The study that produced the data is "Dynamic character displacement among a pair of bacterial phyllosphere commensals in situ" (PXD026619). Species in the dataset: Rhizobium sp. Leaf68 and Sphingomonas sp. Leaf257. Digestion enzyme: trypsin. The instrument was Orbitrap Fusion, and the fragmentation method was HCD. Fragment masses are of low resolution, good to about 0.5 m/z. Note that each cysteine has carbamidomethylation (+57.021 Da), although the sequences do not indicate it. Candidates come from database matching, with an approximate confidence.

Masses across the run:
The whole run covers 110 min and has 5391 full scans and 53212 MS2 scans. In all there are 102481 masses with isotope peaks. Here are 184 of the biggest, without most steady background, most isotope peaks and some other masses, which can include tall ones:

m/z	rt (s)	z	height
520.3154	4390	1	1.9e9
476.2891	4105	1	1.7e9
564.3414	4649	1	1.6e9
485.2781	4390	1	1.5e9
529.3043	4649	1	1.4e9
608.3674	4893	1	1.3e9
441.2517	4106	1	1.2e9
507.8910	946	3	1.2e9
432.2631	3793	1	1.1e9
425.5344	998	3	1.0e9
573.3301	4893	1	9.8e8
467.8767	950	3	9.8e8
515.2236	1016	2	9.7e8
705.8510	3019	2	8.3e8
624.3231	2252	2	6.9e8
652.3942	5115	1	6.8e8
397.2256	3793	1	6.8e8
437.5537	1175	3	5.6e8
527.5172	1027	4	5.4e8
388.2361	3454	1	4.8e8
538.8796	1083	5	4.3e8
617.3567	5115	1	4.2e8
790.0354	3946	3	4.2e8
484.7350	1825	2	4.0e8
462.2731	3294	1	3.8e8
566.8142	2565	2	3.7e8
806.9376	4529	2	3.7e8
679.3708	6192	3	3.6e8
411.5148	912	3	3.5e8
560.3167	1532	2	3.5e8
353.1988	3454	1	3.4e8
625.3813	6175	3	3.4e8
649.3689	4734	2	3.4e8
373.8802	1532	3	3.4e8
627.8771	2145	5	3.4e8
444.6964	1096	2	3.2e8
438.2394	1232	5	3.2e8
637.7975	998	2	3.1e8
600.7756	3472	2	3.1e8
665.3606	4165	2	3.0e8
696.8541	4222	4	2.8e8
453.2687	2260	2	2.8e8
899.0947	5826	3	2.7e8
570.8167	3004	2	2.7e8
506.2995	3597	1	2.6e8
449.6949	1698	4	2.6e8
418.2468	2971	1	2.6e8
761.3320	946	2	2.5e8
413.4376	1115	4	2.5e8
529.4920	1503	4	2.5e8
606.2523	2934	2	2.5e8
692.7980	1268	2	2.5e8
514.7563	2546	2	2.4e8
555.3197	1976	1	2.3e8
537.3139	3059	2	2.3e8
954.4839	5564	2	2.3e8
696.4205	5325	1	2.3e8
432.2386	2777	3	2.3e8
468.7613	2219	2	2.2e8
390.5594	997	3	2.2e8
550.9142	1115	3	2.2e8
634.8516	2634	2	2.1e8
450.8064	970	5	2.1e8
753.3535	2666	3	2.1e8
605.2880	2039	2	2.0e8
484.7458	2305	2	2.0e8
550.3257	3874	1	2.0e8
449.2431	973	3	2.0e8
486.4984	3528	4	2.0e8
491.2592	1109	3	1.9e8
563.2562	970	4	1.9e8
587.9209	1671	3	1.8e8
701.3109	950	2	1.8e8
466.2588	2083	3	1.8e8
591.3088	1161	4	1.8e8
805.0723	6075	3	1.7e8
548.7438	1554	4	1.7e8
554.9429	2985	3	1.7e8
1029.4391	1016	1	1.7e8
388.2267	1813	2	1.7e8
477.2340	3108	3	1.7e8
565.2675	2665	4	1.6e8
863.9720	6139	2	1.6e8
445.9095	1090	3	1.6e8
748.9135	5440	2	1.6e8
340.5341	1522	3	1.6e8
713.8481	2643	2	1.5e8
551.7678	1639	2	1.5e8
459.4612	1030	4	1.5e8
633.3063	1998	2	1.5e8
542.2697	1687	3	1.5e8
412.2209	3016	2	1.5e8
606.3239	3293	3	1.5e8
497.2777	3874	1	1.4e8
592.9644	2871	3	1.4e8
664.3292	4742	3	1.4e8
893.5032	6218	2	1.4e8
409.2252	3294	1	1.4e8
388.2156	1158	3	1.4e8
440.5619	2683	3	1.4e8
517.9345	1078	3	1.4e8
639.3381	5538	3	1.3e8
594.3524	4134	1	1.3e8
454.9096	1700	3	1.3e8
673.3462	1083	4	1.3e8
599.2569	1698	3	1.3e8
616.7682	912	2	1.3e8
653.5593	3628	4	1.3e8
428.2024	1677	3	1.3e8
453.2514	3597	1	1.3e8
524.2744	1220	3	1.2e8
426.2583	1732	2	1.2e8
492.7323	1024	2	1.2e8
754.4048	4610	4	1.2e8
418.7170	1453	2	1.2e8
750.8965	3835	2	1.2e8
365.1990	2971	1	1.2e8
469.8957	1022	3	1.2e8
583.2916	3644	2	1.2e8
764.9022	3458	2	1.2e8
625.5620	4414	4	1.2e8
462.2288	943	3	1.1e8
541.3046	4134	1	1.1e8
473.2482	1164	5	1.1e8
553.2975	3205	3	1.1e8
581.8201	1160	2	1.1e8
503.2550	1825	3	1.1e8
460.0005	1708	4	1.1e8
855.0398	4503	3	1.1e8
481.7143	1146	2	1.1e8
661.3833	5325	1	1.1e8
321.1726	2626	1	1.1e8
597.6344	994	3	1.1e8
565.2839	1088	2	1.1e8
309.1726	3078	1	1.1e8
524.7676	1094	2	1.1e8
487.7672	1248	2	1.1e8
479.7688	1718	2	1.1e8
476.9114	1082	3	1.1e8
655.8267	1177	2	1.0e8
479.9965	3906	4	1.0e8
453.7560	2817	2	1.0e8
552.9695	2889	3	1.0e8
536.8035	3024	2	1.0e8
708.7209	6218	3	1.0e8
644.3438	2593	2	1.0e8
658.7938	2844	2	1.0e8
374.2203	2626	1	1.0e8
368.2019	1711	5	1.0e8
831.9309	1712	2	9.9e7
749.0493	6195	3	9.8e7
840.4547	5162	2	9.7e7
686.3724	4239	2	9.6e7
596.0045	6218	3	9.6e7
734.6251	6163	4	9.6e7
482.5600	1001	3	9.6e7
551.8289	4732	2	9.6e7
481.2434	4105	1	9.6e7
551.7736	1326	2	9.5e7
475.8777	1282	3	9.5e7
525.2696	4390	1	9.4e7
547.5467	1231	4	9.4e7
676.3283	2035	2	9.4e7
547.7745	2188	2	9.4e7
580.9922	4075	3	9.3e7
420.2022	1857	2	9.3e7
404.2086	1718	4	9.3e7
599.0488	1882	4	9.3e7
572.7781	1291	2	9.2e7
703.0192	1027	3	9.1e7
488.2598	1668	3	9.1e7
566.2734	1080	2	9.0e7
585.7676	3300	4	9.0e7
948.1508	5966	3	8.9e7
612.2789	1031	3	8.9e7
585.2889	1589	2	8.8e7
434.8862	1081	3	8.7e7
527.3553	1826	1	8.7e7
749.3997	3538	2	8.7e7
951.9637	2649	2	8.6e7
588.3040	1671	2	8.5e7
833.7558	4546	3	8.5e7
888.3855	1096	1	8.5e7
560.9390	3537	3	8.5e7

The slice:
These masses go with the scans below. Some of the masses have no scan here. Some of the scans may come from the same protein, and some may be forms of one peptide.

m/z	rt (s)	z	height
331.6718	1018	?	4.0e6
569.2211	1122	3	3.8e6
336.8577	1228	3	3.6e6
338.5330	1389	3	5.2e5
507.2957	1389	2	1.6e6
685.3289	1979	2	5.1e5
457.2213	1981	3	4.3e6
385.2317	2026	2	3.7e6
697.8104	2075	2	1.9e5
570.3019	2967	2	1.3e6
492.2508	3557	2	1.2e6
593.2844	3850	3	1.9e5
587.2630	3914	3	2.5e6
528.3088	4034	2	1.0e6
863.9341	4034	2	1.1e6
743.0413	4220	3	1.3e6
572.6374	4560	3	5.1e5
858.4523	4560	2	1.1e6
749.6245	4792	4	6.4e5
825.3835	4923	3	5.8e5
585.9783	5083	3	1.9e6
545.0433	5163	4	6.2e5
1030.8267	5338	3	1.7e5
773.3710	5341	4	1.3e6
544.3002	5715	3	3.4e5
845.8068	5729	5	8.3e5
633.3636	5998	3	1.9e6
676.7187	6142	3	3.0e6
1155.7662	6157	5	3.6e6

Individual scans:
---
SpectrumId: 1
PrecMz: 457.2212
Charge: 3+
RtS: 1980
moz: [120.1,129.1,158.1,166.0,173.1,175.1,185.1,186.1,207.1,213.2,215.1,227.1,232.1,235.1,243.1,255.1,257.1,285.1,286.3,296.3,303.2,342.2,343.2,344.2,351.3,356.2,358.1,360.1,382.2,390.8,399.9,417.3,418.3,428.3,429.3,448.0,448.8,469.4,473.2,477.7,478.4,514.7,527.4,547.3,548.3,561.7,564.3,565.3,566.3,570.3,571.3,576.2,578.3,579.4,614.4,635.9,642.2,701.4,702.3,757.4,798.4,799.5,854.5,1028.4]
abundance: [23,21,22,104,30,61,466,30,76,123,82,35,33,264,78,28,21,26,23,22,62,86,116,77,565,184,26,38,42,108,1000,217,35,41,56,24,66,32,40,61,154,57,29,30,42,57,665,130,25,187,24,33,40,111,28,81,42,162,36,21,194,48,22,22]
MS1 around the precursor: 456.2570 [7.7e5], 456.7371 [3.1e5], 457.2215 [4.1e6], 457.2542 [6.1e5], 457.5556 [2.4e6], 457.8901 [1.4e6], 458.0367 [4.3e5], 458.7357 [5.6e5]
Sequence: VLEDDPHFNAGR 99%
Fragment ions:
mz,ion
120.1,F immonium
158.1,y1-17
175.1,y1
185.1,a2
213.2,b2
215.1,y2-17
232.1,y2
285.1,y3-18
303.2,y3
342.2,b3
351.3,y6(2+)
399.9,y7(2+)
417.3,y4
418.3,y4+i
429.3,a4
514.7,y9(2+)
547.3,y5-17
564.3,y5
565.3,y5+i
579.4,y10(2+)
635.9,y11(2+)
701.4,y6
702.3,y6+i
798.4,y7
799.5,y7+i
1028.4,y9

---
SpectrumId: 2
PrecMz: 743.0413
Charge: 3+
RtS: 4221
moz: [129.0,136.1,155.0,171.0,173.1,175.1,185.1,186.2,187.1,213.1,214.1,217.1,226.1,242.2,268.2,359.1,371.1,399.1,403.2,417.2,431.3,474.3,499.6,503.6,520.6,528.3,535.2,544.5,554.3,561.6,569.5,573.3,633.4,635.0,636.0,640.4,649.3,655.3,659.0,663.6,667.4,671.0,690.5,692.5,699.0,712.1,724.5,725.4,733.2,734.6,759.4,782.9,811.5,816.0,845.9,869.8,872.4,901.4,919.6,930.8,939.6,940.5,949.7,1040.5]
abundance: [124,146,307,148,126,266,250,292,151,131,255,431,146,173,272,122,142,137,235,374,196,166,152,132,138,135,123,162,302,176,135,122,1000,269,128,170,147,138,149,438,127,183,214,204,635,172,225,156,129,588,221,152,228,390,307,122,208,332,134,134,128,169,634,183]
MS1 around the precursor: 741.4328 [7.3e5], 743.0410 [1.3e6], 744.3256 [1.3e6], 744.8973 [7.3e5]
Sequence: TDLPGLYAAGEVTQSGLHGANR 99%
Fragment ions:
mz,ion
136.1,Y immonium
175.1,y1
217.1,b2
417.2,y4
554.3,y5
633.4,y19(3+)
635.0,y12(2+)
663.6,y13(2+)
667.4,y6
699.0,y14(2+)
724.5,y7
734.6,y15(2+)
811.5,y8
816.0,y16(2+)
872.4,y17(2+)
901.4,y18(2+)
939.6,y9
949.7,y19(2+)
1040.5,y10

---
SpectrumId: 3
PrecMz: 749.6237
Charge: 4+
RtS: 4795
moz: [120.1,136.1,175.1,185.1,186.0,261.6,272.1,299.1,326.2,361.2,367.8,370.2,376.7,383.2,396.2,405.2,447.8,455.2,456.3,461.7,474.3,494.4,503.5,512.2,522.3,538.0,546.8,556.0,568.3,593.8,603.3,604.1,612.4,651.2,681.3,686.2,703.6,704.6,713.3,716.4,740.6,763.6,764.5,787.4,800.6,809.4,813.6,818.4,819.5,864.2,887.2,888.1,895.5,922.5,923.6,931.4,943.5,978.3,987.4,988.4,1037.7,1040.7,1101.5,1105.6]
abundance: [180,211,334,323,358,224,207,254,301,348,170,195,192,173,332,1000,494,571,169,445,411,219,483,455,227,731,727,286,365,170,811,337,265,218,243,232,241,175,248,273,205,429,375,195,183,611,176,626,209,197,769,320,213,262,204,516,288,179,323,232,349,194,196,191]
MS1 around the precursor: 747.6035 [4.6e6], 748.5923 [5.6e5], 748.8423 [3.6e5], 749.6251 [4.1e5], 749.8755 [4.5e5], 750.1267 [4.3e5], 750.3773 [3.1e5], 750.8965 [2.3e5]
Sequence: RIHDETGLTSIFVTHDQEEALEIADR 99%
Fragment ions:
mz,ion
120.1,F immonium
136.1,b2(2+)
175.1,y1
261.6,b4(2+)
272.1,y2-18
326.2,b5(2+)
361.2,y3
376.7,b6(2+)
405.2,b7(2+)
461.7,b8(2+)
474.3,y4
512.2,b9(2+)
522.3,b4
556.0,b10(2+)
603.3,y5
604.1,y5+i
612.4,b11(2+)
651.2,b17(3+) or b5
686.2,b12(2+) or y18-18(3+)
713.3,y12(2+)
716.4,y6
787.4,y7
809.4,b7
813.6,y14(2+)
887.2,y15(2+)
922.5,b8
943.5,y16(2+)
987.4,y17(2+)
1037.7,y18(2+)
1040.7,b18(2+)

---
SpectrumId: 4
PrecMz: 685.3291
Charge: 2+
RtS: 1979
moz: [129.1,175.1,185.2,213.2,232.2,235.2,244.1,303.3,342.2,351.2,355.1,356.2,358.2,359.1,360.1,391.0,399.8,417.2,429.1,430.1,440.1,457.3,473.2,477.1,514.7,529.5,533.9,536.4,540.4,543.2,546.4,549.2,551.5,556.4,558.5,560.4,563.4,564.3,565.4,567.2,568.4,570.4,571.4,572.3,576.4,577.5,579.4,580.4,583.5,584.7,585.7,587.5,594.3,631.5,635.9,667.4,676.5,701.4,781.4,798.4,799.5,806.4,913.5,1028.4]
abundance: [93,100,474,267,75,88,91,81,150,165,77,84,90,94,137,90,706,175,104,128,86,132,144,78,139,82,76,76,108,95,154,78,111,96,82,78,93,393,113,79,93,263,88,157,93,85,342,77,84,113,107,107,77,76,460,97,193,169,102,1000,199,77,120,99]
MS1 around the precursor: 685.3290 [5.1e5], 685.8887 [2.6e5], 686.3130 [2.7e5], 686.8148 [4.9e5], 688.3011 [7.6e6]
The same neutral mass as scan 1, in a different charge state and at about the same time. Recurring here: that scan's y6, y6(2+), y7, y7(2+), y9, y9(2+), y10(2+) and y11(2+).
Sequence: VLEDDPHFNAGR 99%
Fragment ions:
mz,ion
175.1,y1
185.2,a2
213.2,b2
232.2,y2
303.3,y3
342.2,b3
351.2,y6(2+)
399.8,y7(2+)
417.2,y4
457.3,b4 or y8(2+)
514.7,y9(2+)
564.3,y5
565.4,y5+i
572.3,b5
579.4,y10(2+)
635.9,y11(2+)
676.5,precursor-18(2+)
701.4,y6
781.4,y7-17
798.4,y7
799.5,y7+i
806.4,b7
913.5,y8
1028.4,y9

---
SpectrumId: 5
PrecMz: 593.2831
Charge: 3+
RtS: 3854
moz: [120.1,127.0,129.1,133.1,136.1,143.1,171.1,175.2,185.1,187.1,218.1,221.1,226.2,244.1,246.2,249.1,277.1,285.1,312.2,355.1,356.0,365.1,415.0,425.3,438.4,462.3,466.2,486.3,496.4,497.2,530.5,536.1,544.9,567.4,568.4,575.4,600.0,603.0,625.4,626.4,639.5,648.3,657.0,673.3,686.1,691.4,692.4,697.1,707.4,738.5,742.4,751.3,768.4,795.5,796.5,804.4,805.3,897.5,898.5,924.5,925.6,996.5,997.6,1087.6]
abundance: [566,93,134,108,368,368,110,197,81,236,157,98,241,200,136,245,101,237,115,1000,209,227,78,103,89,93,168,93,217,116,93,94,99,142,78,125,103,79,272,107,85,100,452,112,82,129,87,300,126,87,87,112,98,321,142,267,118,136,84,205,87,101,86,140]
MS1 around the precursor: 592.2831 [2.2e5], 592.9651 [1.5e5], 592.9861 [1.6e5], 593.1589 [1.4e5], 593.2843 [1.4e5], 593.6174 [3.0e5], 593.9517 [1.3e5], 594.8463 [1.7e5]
Sequence: CGFTPQYEGLEALHR 99%
Fragment ions:
mz,ion
120.1,F immonium
133.1,a1
136.1,Y immonium
175.2,y1
218.1,b2
312.2,y2
365.1,b3
425.3,y3
466.2,b4
496.4,y4
625.4,y5
626.4,y5+i
657.0,y11(2+)
673.3,b6-18
691.4,b6
707.4,y12(2+)
738.5,y6
795.5,y7
796.5,y7+i
924.5,y8
925.6,y8+i
1087.6,y9

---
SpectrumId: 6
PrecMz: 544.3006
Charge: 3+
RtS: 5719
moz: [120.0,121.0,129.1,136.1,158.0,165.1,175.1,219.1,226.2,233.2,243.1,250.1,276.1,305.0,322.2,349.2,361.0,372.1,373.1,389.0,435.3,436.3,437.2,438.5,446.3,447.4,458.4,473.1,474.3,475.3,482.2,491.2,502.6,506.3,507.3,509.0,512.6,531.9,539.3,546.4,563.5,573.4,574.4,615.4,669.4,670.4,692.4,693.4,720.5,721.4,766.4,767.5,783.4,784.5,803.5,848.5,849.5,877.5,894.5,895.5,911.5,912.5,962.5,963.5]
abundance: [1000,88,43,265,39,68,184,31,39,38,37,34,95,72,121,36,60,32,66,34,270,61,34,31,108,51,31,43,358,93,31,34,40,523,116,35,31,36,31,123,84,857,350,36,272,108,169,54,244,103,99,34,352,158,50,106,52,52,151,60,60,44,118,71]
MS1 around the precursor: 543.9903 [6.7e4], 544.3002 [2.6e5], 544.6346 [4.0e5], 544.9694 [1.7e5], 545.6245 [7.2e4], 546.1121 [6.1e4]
Sequence: RIGFVFQNYALFR 99%
Fragment ions:
mz,ion
120.0,F immonium
129.1,a1
136.1,Y immonium
175.1,y1
322.2,y2
361.0,b6(2+)
435.3,y3
436.3,y3+i
446.3,a4
474.3,b4
475.3,b4+i
506.3,y4
507.3,y4+i
563.5,b9(2+)
573.4,b5
574.4,b5+i
669.4,y5
670.4,y5+i
720.5,b6
721.4,b6+i
766.4,y6-17
767.5,y6-17+i
783.4,y6
784.5,y6+i
848.5,b7
849.5,b7+i
894.5,y7-17
895.5,y7-17+i
911.5,y7
912.5,y7+i
962.5,b8
963.5,b8+i

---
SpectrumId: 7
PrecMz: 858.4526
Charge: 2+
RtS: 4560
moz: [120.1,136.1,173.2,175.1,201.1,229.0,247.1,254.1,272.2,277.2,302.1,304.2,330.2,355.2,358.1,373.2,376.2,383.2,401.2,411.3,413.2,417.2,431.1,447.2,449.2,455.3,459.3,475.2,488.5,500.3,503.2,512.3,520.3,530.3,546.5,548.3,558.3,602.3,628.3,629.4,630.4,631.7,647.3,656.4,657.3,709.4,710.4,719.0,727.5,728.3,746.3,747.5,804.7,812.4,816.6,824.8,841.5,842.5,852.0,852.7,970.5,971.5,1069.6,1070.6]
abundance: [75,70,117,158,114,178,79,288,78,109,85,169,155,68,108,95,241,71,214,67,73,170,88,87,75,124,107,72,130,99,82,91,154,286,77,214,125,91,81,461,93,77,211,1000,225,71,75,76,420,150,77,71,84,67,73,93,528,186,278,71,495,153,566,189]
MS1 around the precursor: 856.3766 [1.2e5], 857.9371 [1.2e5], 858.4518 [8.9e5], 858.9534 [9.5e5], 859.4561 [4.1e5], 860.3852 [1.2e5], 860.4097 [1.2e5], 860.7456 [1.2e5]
Sequence: ATVEFVVENAPAAIER 99%
Fragment ions:
mz,ion
120.1,F immonium
173.2,b2
175.1,y1
254.1,b3-18
272.2,b3
304.2,y2
373.2,a4
383.2,b4-18
401.2,b4
417.2,y3
520.3,a5
530.3,b5-18
548.3,b5
629.4,b6-18
630.4,b6-18+i
647.3,b6
656.4,y6
657.3,y6+i
709.4,y7-18
710.4,y7-17
727.5,y7
746.3,b7
841.5,y8
842.5,y8+i
970.5,y9
1069.6,y10
1070.6,y10+i

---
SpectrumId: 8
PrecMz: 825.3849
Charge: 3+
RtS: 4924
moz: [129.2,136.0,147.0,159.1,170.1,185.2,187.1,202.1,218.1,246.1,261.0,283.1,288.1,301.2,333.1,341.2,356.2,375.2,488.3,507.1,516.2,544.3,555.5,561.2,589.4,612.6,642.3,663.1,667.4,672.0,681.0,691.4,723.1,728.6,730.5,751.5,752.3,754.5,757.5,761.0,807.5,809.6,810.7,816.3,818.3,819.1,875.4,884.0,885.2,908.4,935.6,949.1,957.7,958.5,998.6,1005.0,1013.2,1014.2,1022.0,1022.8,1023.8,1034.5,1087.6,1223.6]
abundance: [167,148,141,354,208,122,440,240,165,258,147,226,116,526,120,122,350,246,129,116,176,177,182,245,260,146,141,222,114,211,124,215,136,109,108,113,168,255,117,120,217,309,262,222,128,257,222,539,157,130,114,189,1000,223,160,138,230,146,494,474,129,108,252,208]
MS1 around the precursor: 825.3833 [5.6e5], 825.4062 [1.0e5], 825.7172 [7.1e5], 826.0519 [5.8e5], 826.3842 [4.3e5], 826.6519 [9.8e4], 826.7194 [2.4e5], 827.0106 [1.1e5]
Sequence: VSNMEFMQFHPTCLYNTQVK 99%
Fragment ions:
mz,ion
129.2,y1-18
136.0,Y immonium
147.0,y1
159.1,a2
187.1,b2
246.1,y2
301.2,b3
356.2,y3-18
544.3,b5-17
561.2,b5
589.4,y5
612.6,y10(2+)
681.0,y11(2+)
752.3,y6
754.5,y12(2+)
809.6,y13-18(2+)
818.3,y13(2+)
884.0,y14(2+)
957.7,y15(2+)
1022.0,y16(2+)
1087.6,y17(2+)
1223.6,y10

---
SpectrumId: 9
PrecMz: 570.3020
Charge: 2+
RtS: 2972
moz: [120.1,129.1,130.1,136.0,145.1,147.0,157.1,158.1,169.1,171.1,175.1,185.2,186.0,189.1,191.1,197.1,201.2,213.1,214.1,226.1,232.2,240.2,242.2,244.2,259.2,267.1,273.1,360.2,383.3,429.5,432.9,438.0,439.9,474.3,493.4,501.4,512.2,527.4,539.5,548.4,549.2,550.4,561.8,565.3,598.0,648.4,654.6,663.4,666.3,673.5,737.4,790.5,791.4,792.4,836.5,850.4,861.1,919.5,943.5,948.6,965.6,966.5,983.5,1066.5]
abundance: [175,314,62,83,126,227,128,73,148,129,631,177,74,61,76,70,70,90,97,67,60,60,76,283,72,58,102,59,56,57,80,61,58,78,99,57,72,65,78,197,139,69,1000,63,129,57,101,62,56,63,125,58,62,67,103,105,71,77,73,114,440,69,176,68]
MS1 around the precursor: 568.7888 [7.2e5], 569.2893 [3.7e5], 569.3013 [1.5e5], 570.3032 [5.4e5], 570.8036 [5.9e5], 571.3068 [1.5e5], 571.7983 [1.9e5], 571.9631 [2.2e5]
Sequence: RFGGFTALDR 98%
Fragment ions:
mz,ion
120.1,F immonium
129.1,a1
157.1,y1-18
175.1,y1
273.1,y2-17
474.3,y4
548.4,b5-17
561.8,precursor-18(2+)
565.3,b5
648.4,b6-18
666.3,b6
737.4,b7
836.5,y8
850.4,b8
965.6,b9
983.5,y9

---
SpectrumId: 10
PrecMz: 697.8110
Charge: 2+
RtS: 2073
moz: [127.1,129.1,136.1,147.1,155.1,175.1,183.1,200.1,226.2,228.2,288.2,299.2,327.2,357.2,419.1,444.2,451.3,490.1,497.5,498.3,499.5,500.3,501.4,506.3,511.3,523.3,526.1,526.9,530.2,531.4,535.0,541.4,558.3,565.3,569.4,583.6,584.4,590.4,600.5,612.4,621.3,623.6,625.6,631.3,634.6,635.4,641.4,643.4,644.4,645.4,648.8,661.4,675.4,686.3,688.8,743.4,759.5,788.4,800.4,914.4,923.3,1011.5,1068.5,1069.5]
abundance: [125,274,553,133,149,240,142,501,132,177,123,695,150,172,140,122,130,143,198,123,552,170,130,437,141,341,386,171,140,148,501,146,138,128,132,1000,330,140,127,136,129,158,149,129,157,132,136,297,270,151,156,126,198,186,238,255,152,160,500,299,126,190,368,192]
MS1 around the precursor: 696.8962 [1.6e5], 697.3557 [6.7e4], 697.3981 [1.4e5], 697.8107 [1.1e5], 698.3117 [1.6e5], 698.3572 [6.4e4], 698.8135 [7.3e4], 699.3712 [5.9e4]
Sequence: YYGPNGGYGYQR 99%
Fragment ions:
mz,ion
175.1,y1
299.2,a2
327.2,b2
506.3,y9(2+)
523.3,y4
535.0,y10(2+)
686.3,y5
688.8,precursor-18(2+)
743.4,y6
800.4,y7
914.4,y8
1011.5,y9
1068.5,y10
1069.5,y10+i

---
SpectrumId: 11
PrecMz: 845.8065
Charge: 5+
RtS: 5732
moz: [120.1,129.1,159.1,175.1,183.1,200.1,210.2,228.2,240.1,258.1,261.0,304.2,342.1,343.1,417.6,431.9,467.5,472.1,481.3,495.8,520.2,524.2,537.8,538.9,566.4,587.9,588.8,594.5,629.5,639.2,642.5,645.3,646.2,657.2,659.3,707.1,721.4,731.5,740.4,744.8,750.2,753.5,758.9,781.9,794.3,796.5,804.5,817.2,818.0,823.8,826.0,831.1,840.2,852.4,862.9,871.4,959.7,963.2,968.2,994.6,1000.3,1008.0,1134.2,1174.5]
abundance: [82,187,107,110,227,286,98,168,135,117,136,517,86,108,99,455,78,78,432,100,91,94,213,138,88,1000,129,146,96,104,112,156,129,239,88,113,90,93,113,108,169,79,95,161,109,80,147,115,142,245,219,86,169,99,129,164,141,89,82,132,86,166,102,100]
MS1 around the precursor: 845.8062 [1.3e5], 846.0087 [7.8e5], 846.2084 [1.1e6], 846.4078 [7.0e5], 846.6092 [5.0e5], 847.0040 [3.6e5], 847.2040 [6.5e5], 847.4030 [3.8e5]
Sequence: QVM(ox)EASPHVLLAGAGADRFSVEQGLEQVDPSWFHTDER 85%
Fragment ions:
mz,ion
120.1,F immonium
159.1,W immonium
175.1,y1
200.1,a2
210.2,b2-18 or y3(2+)
228.2,b2
304.2,y2
495.8,y7(2+)
520.2,y4
587.9,y9(2+)
639.2,y5-18
645.3,b6-17 or y10(2+)
657.2,y5
758.9,y12(2+)
804.5,y6
959.7,y25(3+)
1174.5,y9

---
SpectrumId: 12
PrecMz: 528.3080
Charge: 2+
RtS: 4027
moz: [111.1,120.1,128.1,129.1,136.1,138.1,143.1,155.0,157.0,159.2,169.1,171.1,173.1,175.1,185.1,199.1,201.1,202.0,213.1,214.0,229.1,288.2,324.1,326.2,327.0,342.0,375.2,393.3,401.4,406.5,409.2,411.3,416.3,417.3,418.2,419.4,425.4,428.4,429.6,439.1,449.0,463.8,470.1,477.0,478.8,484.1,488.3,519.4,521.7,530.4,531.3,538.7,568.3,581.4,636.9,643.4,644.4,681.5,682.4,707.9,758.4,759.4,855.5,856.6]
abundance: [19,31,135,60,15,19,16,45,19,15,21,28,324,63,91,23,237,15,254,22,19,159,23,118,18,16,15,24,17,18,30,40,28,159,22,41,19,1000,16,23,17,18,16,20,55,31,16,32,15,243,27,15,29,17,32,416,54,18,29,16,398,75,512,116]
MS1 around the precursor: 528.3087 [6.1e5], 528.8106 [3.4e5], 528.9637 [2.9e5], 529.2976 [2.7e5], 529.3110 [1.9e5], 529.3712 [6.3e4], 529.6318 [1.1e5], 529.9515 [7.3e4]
Sequence: VTPDLIELR 99%
Fragment ions:
mz,ion
173.1,a2
175.1,y1
201.1,b2
288.2,y2
417.3,y3
418.2,y3+i
428.4,y7(2+)
478.8,y8(2+)
519.4,precursor-18(2+)
530.4,y4
531.3,y4+i
643.4,y5
644.4,y5+i
758.4,y6
759.4,y6+i
855.5,y7
856.6,y7+i

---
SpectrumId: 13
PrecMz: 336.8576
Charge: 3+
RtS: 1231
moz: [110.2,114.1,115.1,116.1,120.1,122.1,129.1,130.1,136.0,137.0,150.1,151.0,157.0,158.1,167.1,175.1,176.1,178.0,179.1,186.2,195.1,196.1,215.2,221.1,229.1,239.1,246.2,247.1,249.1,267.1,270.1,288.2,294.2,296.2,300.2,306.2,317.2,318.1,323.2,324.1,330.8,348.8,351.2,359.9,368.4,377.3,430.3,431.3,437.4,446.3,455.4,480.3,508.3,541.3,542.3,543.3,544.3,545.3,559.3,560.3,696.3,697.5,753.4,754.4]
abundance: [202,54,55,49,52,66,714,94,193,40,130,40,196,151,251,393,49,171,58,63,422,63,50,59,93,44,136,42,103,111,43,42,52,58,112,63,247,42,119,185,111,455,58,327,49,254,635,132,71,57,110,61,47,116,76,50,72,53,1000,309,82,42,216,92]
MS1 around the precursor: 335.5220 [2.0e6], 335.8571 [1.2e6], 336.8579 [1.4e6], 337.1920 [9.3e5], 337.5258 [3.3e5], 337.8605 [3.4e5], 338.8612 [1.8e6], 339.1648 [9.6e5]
Sequence: VGVGHEIAAR 99%
Fragment ions:
mz,ion
129.1,a2
157.0,b2 or y1-18
175.1,y1
229.1,y2-17
246.2,y2
300.2,y3-17
317.2,y3
330.8,precursor-18(3+)
348.8,y6(2+)
377.3,y7(2+)
430.3,y4
431.3,y4+i
455.4,y9(2+)
541.3,y5-18
559.3,y5
560.3,y5+i
696.3,y6
697.5,y6+i
753.4,y7
754.4,y7+i

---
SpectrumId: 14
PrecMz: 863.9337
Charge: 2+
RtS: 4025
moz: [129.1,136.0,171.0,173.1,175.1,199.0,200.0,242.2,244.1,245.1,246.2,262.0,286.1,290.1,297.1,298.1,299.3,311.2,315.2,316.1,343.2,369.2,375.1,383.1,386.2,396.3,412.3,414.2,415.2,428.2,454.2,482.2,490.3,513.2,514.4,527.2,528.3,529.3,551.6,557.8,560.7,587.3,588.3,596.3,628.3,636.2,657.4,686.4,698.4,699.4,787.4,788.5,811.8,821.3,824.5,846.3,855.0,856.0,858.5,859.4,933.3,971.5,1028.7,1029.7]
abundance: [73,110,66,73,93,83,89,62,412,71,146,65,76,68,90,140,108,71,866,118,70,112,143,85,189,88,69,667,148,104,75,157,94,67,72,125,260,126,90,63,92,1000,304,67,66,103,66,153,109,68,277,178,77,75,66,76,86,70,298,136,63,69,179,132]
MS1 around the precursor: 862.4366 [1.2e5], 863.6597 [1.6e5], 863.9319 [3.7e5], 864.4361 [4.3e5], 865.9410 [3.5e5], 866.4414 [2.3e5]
Sequence: DGAAVIGDGLATVPDEAR 99%
Fragment ions:
mz,ion
173.1,b2
175.1,y1
244.1,b3
246.2,y2
297.1,b4-18
298.1,b4-17
315.2,b4
375.1,y3
386.2,a5
396.3,b5-18
414.2,b5
415.2,b5+i
490.3,y4
527.2,b6
587.3,y5
588.3,y5+i
657.4,y13(2+)
686.4,y6
699.4,b8
787.4,y7
788.5,y7+i
855.0,precursor-18(2+)
858.5,y8
859.4,y8+i
971.5,y9
1028.7,y10
1029.7,y10+i

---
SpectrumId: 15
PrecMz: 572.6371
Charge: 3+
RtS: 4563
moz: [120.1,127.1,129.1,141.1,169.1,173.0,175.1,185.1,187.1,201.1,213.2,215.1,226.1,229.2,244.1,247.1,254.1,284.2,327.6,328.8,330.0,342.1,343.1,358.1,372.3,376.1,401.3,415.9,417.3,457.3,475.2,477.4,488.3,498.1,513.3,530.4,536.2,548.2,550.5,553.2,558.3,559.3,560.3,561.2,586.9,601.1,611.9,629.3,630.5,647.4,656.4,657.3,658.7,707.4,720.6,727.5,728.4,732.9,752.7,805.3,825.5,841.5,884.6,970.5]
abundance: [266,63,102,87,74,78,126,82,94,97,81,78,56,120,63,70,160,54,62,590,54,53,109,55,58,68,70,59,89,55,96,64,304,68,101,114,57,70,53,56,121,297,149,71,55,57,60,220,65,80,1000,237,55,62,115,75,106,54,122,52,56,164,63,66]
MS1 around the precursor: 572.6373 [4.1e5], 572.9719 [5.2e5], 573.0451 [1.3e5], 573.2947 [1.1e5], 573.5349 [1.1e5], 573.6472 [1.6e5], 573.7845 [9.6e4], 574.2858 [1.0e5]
The same neutral mass as scan 7, at another charge and at about the same time. The peaks in common include scan 7's b5, b6, y1, y3, y6, y7, y8 and y9.
Sequence: ATVEFVVENAPAAIER 99%
Fragment ions:
mz,ion
120.1,F immonium
173.0,b2
175.1,y1
201.1,b4(2+)
244.1,a3
254.1,b3-18
328.8,y6(2+)
401.3,b4
417.3,y3
488.3,y4
548.2,b5
559.3,y5
629.3,b6-18
630.5,b6-18+i
647.4,b6
656.4,y6
657.3,y6+i
727.5,y7
728.4,b7-18
841.5,y8
970.5,y9

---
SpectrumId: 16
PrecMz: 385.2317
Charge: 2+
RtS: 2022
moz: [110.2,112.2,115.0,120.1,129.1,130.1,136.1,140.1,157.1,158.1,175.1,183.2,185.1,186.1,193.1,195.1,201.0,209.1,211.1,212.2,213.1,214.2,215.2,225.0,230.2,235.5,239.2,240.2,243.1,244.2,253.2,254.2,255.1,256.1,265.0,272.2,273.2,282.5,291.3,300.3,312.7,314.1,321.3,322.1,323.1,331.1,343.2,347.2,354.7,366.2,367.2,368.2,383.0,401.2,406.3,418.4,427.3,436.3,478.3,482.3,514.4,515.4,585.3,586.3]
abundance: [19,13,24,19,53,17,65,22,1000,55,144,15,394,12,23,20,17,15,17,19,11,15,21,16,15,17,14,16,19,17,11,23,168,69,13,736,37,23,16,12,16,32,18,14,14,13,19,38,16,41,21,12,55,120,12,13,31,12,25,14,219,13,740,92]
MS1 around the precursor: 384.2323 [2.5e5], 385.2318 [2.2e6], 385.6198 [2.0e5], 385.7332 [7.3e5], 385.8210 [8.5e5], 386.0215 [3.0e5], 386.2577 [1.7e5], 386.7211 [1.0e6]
Sequence: ALAIEPR 98%
Fragment ions:
mz,ion
157.1,a2
175.1,y1
185.1,b2
254.2,y2-18
255.1,y2-17
256.1,b3
272.2,y2
401.2,y3
514.4,y4
515.4,y4+i
585.3,y5
586.3,y5+i

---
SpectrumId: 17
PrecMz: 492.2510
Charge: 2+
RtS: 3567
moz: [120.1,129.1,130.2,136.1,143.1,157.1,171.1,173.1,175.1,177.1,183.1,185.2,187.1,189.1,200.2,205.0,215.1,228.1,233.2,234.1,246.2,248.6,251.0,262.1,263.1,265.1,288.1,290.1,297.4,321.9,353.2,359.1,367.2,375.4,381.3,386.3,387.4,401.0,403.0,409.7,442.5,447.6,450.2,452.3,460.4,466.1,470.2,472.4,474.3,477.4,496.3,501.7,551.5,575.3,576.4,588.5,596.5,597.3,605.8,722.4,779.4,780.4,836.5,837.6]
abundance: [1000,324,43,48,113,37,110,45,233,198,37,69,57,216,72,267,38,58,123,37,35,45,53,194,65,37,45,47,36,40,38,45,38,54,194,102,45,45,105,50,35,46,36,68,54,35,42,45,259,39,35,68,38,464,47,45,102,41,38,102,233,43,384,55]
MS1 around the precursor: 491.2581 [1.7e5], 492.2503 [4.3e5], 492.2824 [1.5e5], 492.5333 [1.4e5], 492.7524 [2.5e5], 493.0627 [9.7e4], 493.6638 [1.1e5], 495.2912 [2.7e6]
Against scan 9, this peptide measures about 156.10 Da lighter. Shared peaks include that scan's y1, y4 and y8.
Sequence: FGGFTALDR 99%
Fragment ions:
mz,ion
157.1,y1-18
175.1,y1
177.1,a2
187.1,b2-18
205.0,b2
262.1,b3
290.1,y2
386.3,y3-17
403.0,y3
474.3,y4
575.3,y5
576.4,y5+i
722.4,y6
779.4,y7
780.4,y7+i
836.5,y8
837.6,y8+i

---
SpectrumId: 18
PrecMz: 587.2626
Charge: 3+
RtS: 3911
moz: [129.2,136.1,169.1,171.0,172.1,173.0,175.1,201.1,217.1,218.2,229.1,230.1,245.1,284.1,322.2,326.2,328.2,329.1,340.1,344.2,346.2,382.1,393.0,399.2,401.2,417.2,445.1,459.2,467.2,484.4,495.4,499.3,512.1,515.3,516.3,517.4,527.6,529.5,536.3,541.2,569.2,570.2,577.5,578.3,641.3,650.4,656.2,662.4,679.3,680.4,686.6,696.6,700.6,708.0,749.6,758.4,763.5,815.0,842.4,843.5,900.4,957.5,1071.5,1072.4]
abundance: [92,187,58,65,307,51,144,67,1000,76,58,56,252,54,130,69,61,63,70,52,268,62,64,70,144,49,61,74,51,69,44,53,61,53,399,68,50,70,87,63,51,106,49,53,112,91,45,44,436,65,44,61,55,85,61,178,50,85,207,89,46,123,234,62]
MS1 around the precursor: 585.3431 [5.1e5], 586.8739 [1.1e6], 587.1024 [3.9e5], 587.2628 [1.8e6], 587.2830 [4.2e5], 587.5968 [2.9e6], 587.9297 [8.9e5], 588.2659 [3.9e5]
Sequence: MLTDEVNDYYGHFR 99%
Fragment ions:
mz,ion
136.1,Y immonium
175.1,y1
217.1,a2
245.1,b2
322.2,y2
328.2,b3-18
340.1,y5(2+)
346.2,b3
459.2,y3
516.3,y4
517.4,y4+i
536.3,y8(2+)
541.2,b9(2+)
641.3,y10-18(2+)
650.4,y10(2+)
679.3,y5
680.4,y5+i
708.0,y11(2+)
758.4,y12(2+)
815.0,y13(2+)
842.4,y6
843.5,y6+i
900.4,b8-18
957.5,y7
1071.5,y8
1072.4,y8+i

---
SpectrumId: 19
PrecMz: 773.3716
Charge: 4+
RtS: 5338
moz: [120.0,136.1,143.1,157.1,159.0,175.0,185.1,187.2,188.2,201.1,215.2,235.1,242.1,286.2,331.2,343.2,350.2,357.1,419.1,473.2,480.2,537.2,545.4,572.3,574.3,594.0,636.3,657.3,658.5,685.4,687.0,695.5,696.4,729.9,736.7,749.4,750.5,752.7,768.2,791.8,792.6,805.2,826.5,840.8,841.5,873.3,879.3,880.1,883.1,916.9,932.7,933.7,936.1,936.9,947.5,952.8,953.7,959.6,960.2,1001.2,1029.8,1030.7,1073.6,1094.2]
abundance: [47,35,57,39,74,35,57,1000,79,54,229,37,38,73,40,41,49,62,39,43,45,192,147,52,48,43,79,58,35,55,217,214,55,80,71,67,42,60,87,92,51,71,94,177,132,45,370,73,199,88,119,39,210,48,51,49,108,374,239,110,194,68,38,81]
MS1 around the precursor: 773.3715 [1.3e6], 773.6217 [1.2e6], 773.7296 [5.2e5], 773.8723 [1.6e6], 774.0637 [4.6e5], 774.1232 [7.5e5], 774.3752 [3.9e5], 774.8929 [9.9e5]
Sequence: TIAGLDFADEGHVLFDGQDMTGTPAAERR 99%
Fragment ions:
mz,ion
120.0,F immonium
175.0,y1
187.2,a2
215.2,b2
286.2,b3
331.2,y2
343.2,b4
350.2,y6(2+)
545.4,y10(2+) or y15-18(3+)
687.0,y19(3+)
695.5,y13(2+)
729.9,y20(3+)
768.2,y21(3+)
791.8,y22(3+)
826.5,y15(2+)
840.8,y23(3+)
879.3,y24(3+)
883.1,y16(2+)
916.9,y25(3+)
932.7,y17(2+)
936.1,y26(3+)
959.6,y27(3+)
1001.2,y18(2+)
1029.8,y19(2+)
1094.2,y20(2+)

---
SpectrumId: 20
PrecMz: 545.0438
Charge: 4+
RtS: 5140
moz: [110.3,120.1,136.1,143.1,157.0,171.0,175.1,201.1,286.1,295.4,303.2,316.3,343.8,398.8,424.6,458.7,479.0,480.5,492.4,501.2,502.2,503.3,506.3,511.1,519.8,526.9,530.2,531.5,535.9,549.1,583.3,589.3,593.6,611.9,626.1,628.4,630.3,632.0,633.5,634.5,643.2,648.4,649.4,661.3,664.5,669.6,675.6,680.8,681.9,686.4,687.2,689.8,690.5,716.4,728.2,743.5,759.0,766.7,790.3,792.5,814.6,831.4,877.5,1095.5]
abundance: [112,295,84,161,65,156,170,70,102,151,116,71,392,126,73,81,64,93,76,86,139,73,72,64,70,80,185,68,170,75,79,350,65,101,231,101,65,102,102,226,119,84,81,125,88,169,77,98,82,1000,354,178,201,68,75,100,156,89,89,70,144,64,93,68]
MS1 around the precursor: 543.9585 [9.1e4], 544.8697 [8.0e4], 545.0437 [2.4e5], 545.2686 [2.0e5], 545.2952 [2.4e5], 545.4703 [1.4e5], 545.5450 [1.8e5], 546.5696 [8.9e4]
Sequence: LGLDYVHLDISHQPPAFVR 99%
Fragment ions:
mz,ion
110.3,H immonium
120.1,F immonium
136.1,Y immonium
143.1,a2
157.0,y1-18
171.0,b2
175.1,y1
295.4,y5(2+)
343.8,y6(2+)
492.4,y4
506.3,y13(3+)
519.8,y9(2+)
589.3,y5
632.0,y16(3+)
643.2,b6-18
661.3,b6
686.4,y6
687.2,y6+i
690.5,y12(2+)
759.0,y13(2+)
814.6,y7

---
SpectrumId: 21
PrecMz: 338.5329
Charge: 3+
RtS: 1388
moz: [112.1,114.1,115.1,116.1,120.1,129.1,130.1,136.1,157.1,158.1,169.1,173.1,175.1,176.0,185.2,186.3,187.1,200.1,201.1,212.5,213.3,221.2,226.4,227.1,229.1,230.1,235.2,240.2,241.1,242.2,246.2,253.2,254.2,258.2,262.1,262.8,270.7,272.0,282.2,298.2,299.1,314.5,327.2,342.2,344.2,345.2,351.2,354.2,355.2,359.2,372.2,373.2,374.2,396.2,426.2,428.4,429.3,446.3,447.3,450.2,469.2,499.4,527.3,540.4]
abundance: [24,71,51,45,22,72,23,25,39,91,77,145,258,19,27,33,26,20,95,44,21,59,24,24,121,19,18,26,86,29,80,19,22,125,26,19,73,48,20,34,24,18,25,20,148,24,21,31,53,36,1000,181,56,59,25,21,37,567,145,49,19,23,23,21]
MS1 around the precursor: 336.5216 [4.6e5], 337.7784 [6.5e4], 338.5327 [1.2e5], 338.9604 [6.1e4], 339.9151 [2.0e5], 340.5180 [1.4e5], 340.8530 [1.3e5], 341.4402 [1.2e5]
Sequence: TRNPVSLAR 99%
Fragment ions:
mz,ion
158.1,y1-17
175.1,y1
229.1,y2-17
241.1,b2-17
246.2,y2
258.2,b2
344.2,a3
354.2,b3-18
359.2,y3
372.2,b3
373.2,b3+i
446.3,y4
447.3,y4+i

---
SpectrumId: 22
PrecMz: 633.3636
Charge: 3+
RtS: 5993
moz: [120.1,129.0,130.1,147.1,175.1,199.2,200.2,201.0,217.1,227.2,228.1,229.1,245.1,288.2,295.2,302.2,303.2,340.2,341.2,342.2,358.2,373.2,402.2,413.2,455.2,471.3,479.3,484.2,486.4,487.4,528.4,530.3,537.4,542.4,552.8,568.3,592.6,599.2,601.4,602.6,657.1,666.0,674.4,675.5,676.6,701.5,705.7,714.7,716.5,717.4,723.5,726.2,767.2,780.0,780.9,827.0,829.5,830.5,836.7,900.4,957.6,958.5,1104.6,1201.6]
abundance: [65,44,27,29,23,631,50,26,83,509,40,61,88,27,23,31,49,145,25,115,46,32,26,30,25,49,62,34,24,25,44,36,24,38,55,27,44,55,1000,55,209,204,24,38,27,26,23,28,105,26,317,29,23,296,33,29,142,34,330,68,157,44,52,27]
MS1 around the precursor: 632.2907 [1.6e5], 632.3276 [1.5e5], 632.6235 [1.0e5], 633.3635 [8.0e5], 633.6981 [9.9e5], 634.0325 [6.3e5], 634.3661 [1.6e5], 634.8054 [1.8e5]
Sequence: LLLLDEPFGALDAQVRK 99%
Fragment ions:
mz,ion
120.1,F immonium
147.1,y1
199.2,a2
227.2,b2
303.2,y2
340.2,b3
402.2,y3
479.3,y9(2+)
530.3,y4
552.8,y10(2+)
568.3,b5
601.4,y5 or y11(2+)
657.1,y12-18(2+)
666.0,y12(2+)
716.5,y6
717.4,y6+i
723.5,y13(2+)
780.0,y14(2+)
829.5,y7
830.5,y7+i
836.7,y15(2+)
900.4,y8
957.6,y9
958.5,y9+i
1104.6,y10
1201.6,y11

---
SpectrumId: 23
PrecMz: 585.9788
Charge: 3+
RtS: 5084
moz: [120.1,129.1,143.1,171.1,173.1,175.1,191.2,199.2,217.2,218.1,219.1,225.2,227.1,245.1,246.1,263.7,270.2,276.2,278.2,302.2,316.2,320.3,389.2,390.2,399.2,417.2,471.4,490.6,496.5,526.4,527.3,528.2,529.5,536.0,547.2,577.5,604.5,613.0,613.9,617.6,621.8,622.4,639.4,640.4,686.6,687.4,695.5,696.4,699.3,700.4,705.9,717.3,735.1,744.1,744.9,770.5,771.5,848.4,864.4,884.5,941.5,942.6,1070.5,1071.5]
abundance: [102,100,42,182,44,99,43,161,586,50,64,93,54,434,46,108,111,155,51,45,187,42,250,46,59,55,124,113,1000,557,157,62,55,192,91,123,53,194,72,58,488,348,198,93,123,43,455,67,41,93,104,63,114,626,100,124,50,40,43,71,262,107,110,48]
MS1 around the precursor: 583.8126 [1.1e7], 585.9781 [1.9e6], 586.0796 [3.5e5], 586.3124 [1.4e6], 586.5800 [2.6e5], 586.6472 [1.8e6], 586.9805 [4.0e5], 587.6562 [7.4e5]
Sequence: LGVPFATEGNMLHLTR 99%
Fragment ions:
mz,ion
120.1,F immonium
143.1,a2
171.1,b2
175.1,y1
263.7,y4(2+)
270.2,b3
276.2,y2
320.3,y5(2+)
389.2,y3
390.2,y3+i
399.2,b8-18(2+)
471.4,y8(2+)
496.5,y13(3+)
526.4,y4
527.3,y4+i
536.0,y9(2+)
577.5,y10-18(2+)
613.0,y11-18(2+)
621.8,y11(2+)
639.4,y5
640.4,y5+i
686.6,y12-18(2+) or b7
695.5,y12(2+)
735.1,y13-18(2+)
744.1,y13(2+)
770.5,y6
771.5,y6+i
884.5,y7
941.5,y8
942.6,y8+i
1070.5,y9
1071.5,y9+i

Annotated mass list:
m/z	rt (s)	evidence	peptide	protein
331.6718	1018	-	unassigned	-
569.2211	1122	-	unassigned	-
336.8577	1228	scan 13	VGVGHEIAAR	Isoaspartyl peptidase (A0A147IUJ5)
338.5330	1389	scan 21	TRNPVSLAR	Isoaspartyl peptidase (A0A147IUJ5)
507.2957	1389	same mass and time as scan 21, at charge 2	TRNPVSLAR	Isoaspartyl peptidase (A0A147IUJ5)
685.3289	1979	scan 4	VLEDDPHFNAGR	Isoaspartyl peptidase (A0A147IUJ5)
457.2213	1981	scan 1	VLEDDPHFNAGR	Isoaspartyl peptidase (A0A147IUJ5)
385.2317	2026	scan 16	ALAIEPR	Sulfate/molybdate ABC transporter ATP-binding protein (A0ABU5LP16)
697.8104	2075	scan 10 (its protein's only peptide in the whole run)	YYGPNGGYGYQR	RcnB family protein (A0ABU5LSK8) (rests on one peptide)
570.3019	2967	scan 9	RFGGFTALDR	Sulfate/molybdate ABC transporter ATP-binding protein (A0ABU5LP16)
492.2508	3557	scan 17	FGGFTALDR	Sulfate/molybdate ABC transporter ATP-binding protein (A0ABU5LP16)
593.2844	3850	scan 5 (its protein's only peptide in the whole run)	CGFTPQYEGLEALHR	Glutathione peroxidase (A0ABU5LP43) (rests on one peptide)
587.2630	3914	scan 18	MLTDEVNDYYGHFR	nadB
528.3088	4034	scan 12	VTPDLIELR	nadB
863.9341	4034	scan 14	DGAAVIGDGLATVPDEAR	Sulfate/molybdate ABC transporter ATP-binding protein (A0ABU5LP16)
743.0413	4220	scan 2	TDLPGLYAAGEVTQSGLHGANR	nadB
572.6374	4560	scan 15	ATVEFVVENAPAAIER	nadB
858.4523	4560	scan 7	ATVEFVVENAPAAIER	nadB
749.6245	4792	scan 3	RIHDETGLTSIFVTHDQEEALEIADR	Sulfate/molybdate ABC transporter ATP-binding protein (A0ABU5LP16)
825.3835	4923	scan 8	VSNMEFMQFHPTCLYNTQVK	nadB
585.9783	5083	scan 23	LGVPFATEGNMLHLTR	a variant or close relative of nadB
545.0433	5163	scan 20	LGLDYVHLDISHQPPAFVR	nadB
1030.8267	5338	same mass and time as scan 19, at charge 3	TIAGLDFADEGHVLFDGQDMTGTPAAERR	Sulfate/molybdate ABC transporter ATP-binding protein (A0ABU5LP16)
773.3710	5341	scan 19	TIAGLDFADEGHVLFDGQDMTGTPAAERR	Sulfate/molybdate ABC transporter ATP-binding protein (A0ABU5LP16)
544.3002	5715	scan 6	RIGFVFQNYALFR	Sulfate/molybdate ABC transporter ATP-binding protein (A0ABU5LP16)
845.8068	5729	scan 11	QVM(ox)EASPHVLLAGAGADRFSVEQGLEQVDPSWFHTDER	Isoaspartyl peptidase (A0A147IUJ5)
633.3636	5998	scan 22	LLLLDEPFGALDAQVRK	Sulfate/molybdate ABC transporter ATP-binding protein (A0ABU5LP16)
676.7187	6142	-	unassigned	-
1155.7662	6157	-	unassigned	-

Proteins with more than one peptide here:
- Scans 1, 4, 11, 13 and 21: 4 peptides of Isoaspartyl peptidase (SB4_09810, A0A147IUJ5, Sphingomonas sanguinis). These scans cover residues 60-71, 104-150 and 233-242 of its 308 residues.
- Scans 2, 7, 8, 12, 15, 18, 20 and 23: 7 peptides of L-aspartate oxidase (nadB, A0ABU5LUZ3, Sphingomonas sanguinis) or of its close relatives.
- Scans 3, 6, 9, 14, 16, 17, 19 and 22: 8 peptides of Sulfate/molybdate ABC transporter ATP-binding protein (N4G62_06435, A0ABU5LP16, Sphingomonas sanguinis). These scans cover residues 11-20, 47-87, 150-173, 181-206 and 249-266 of its 344 residues.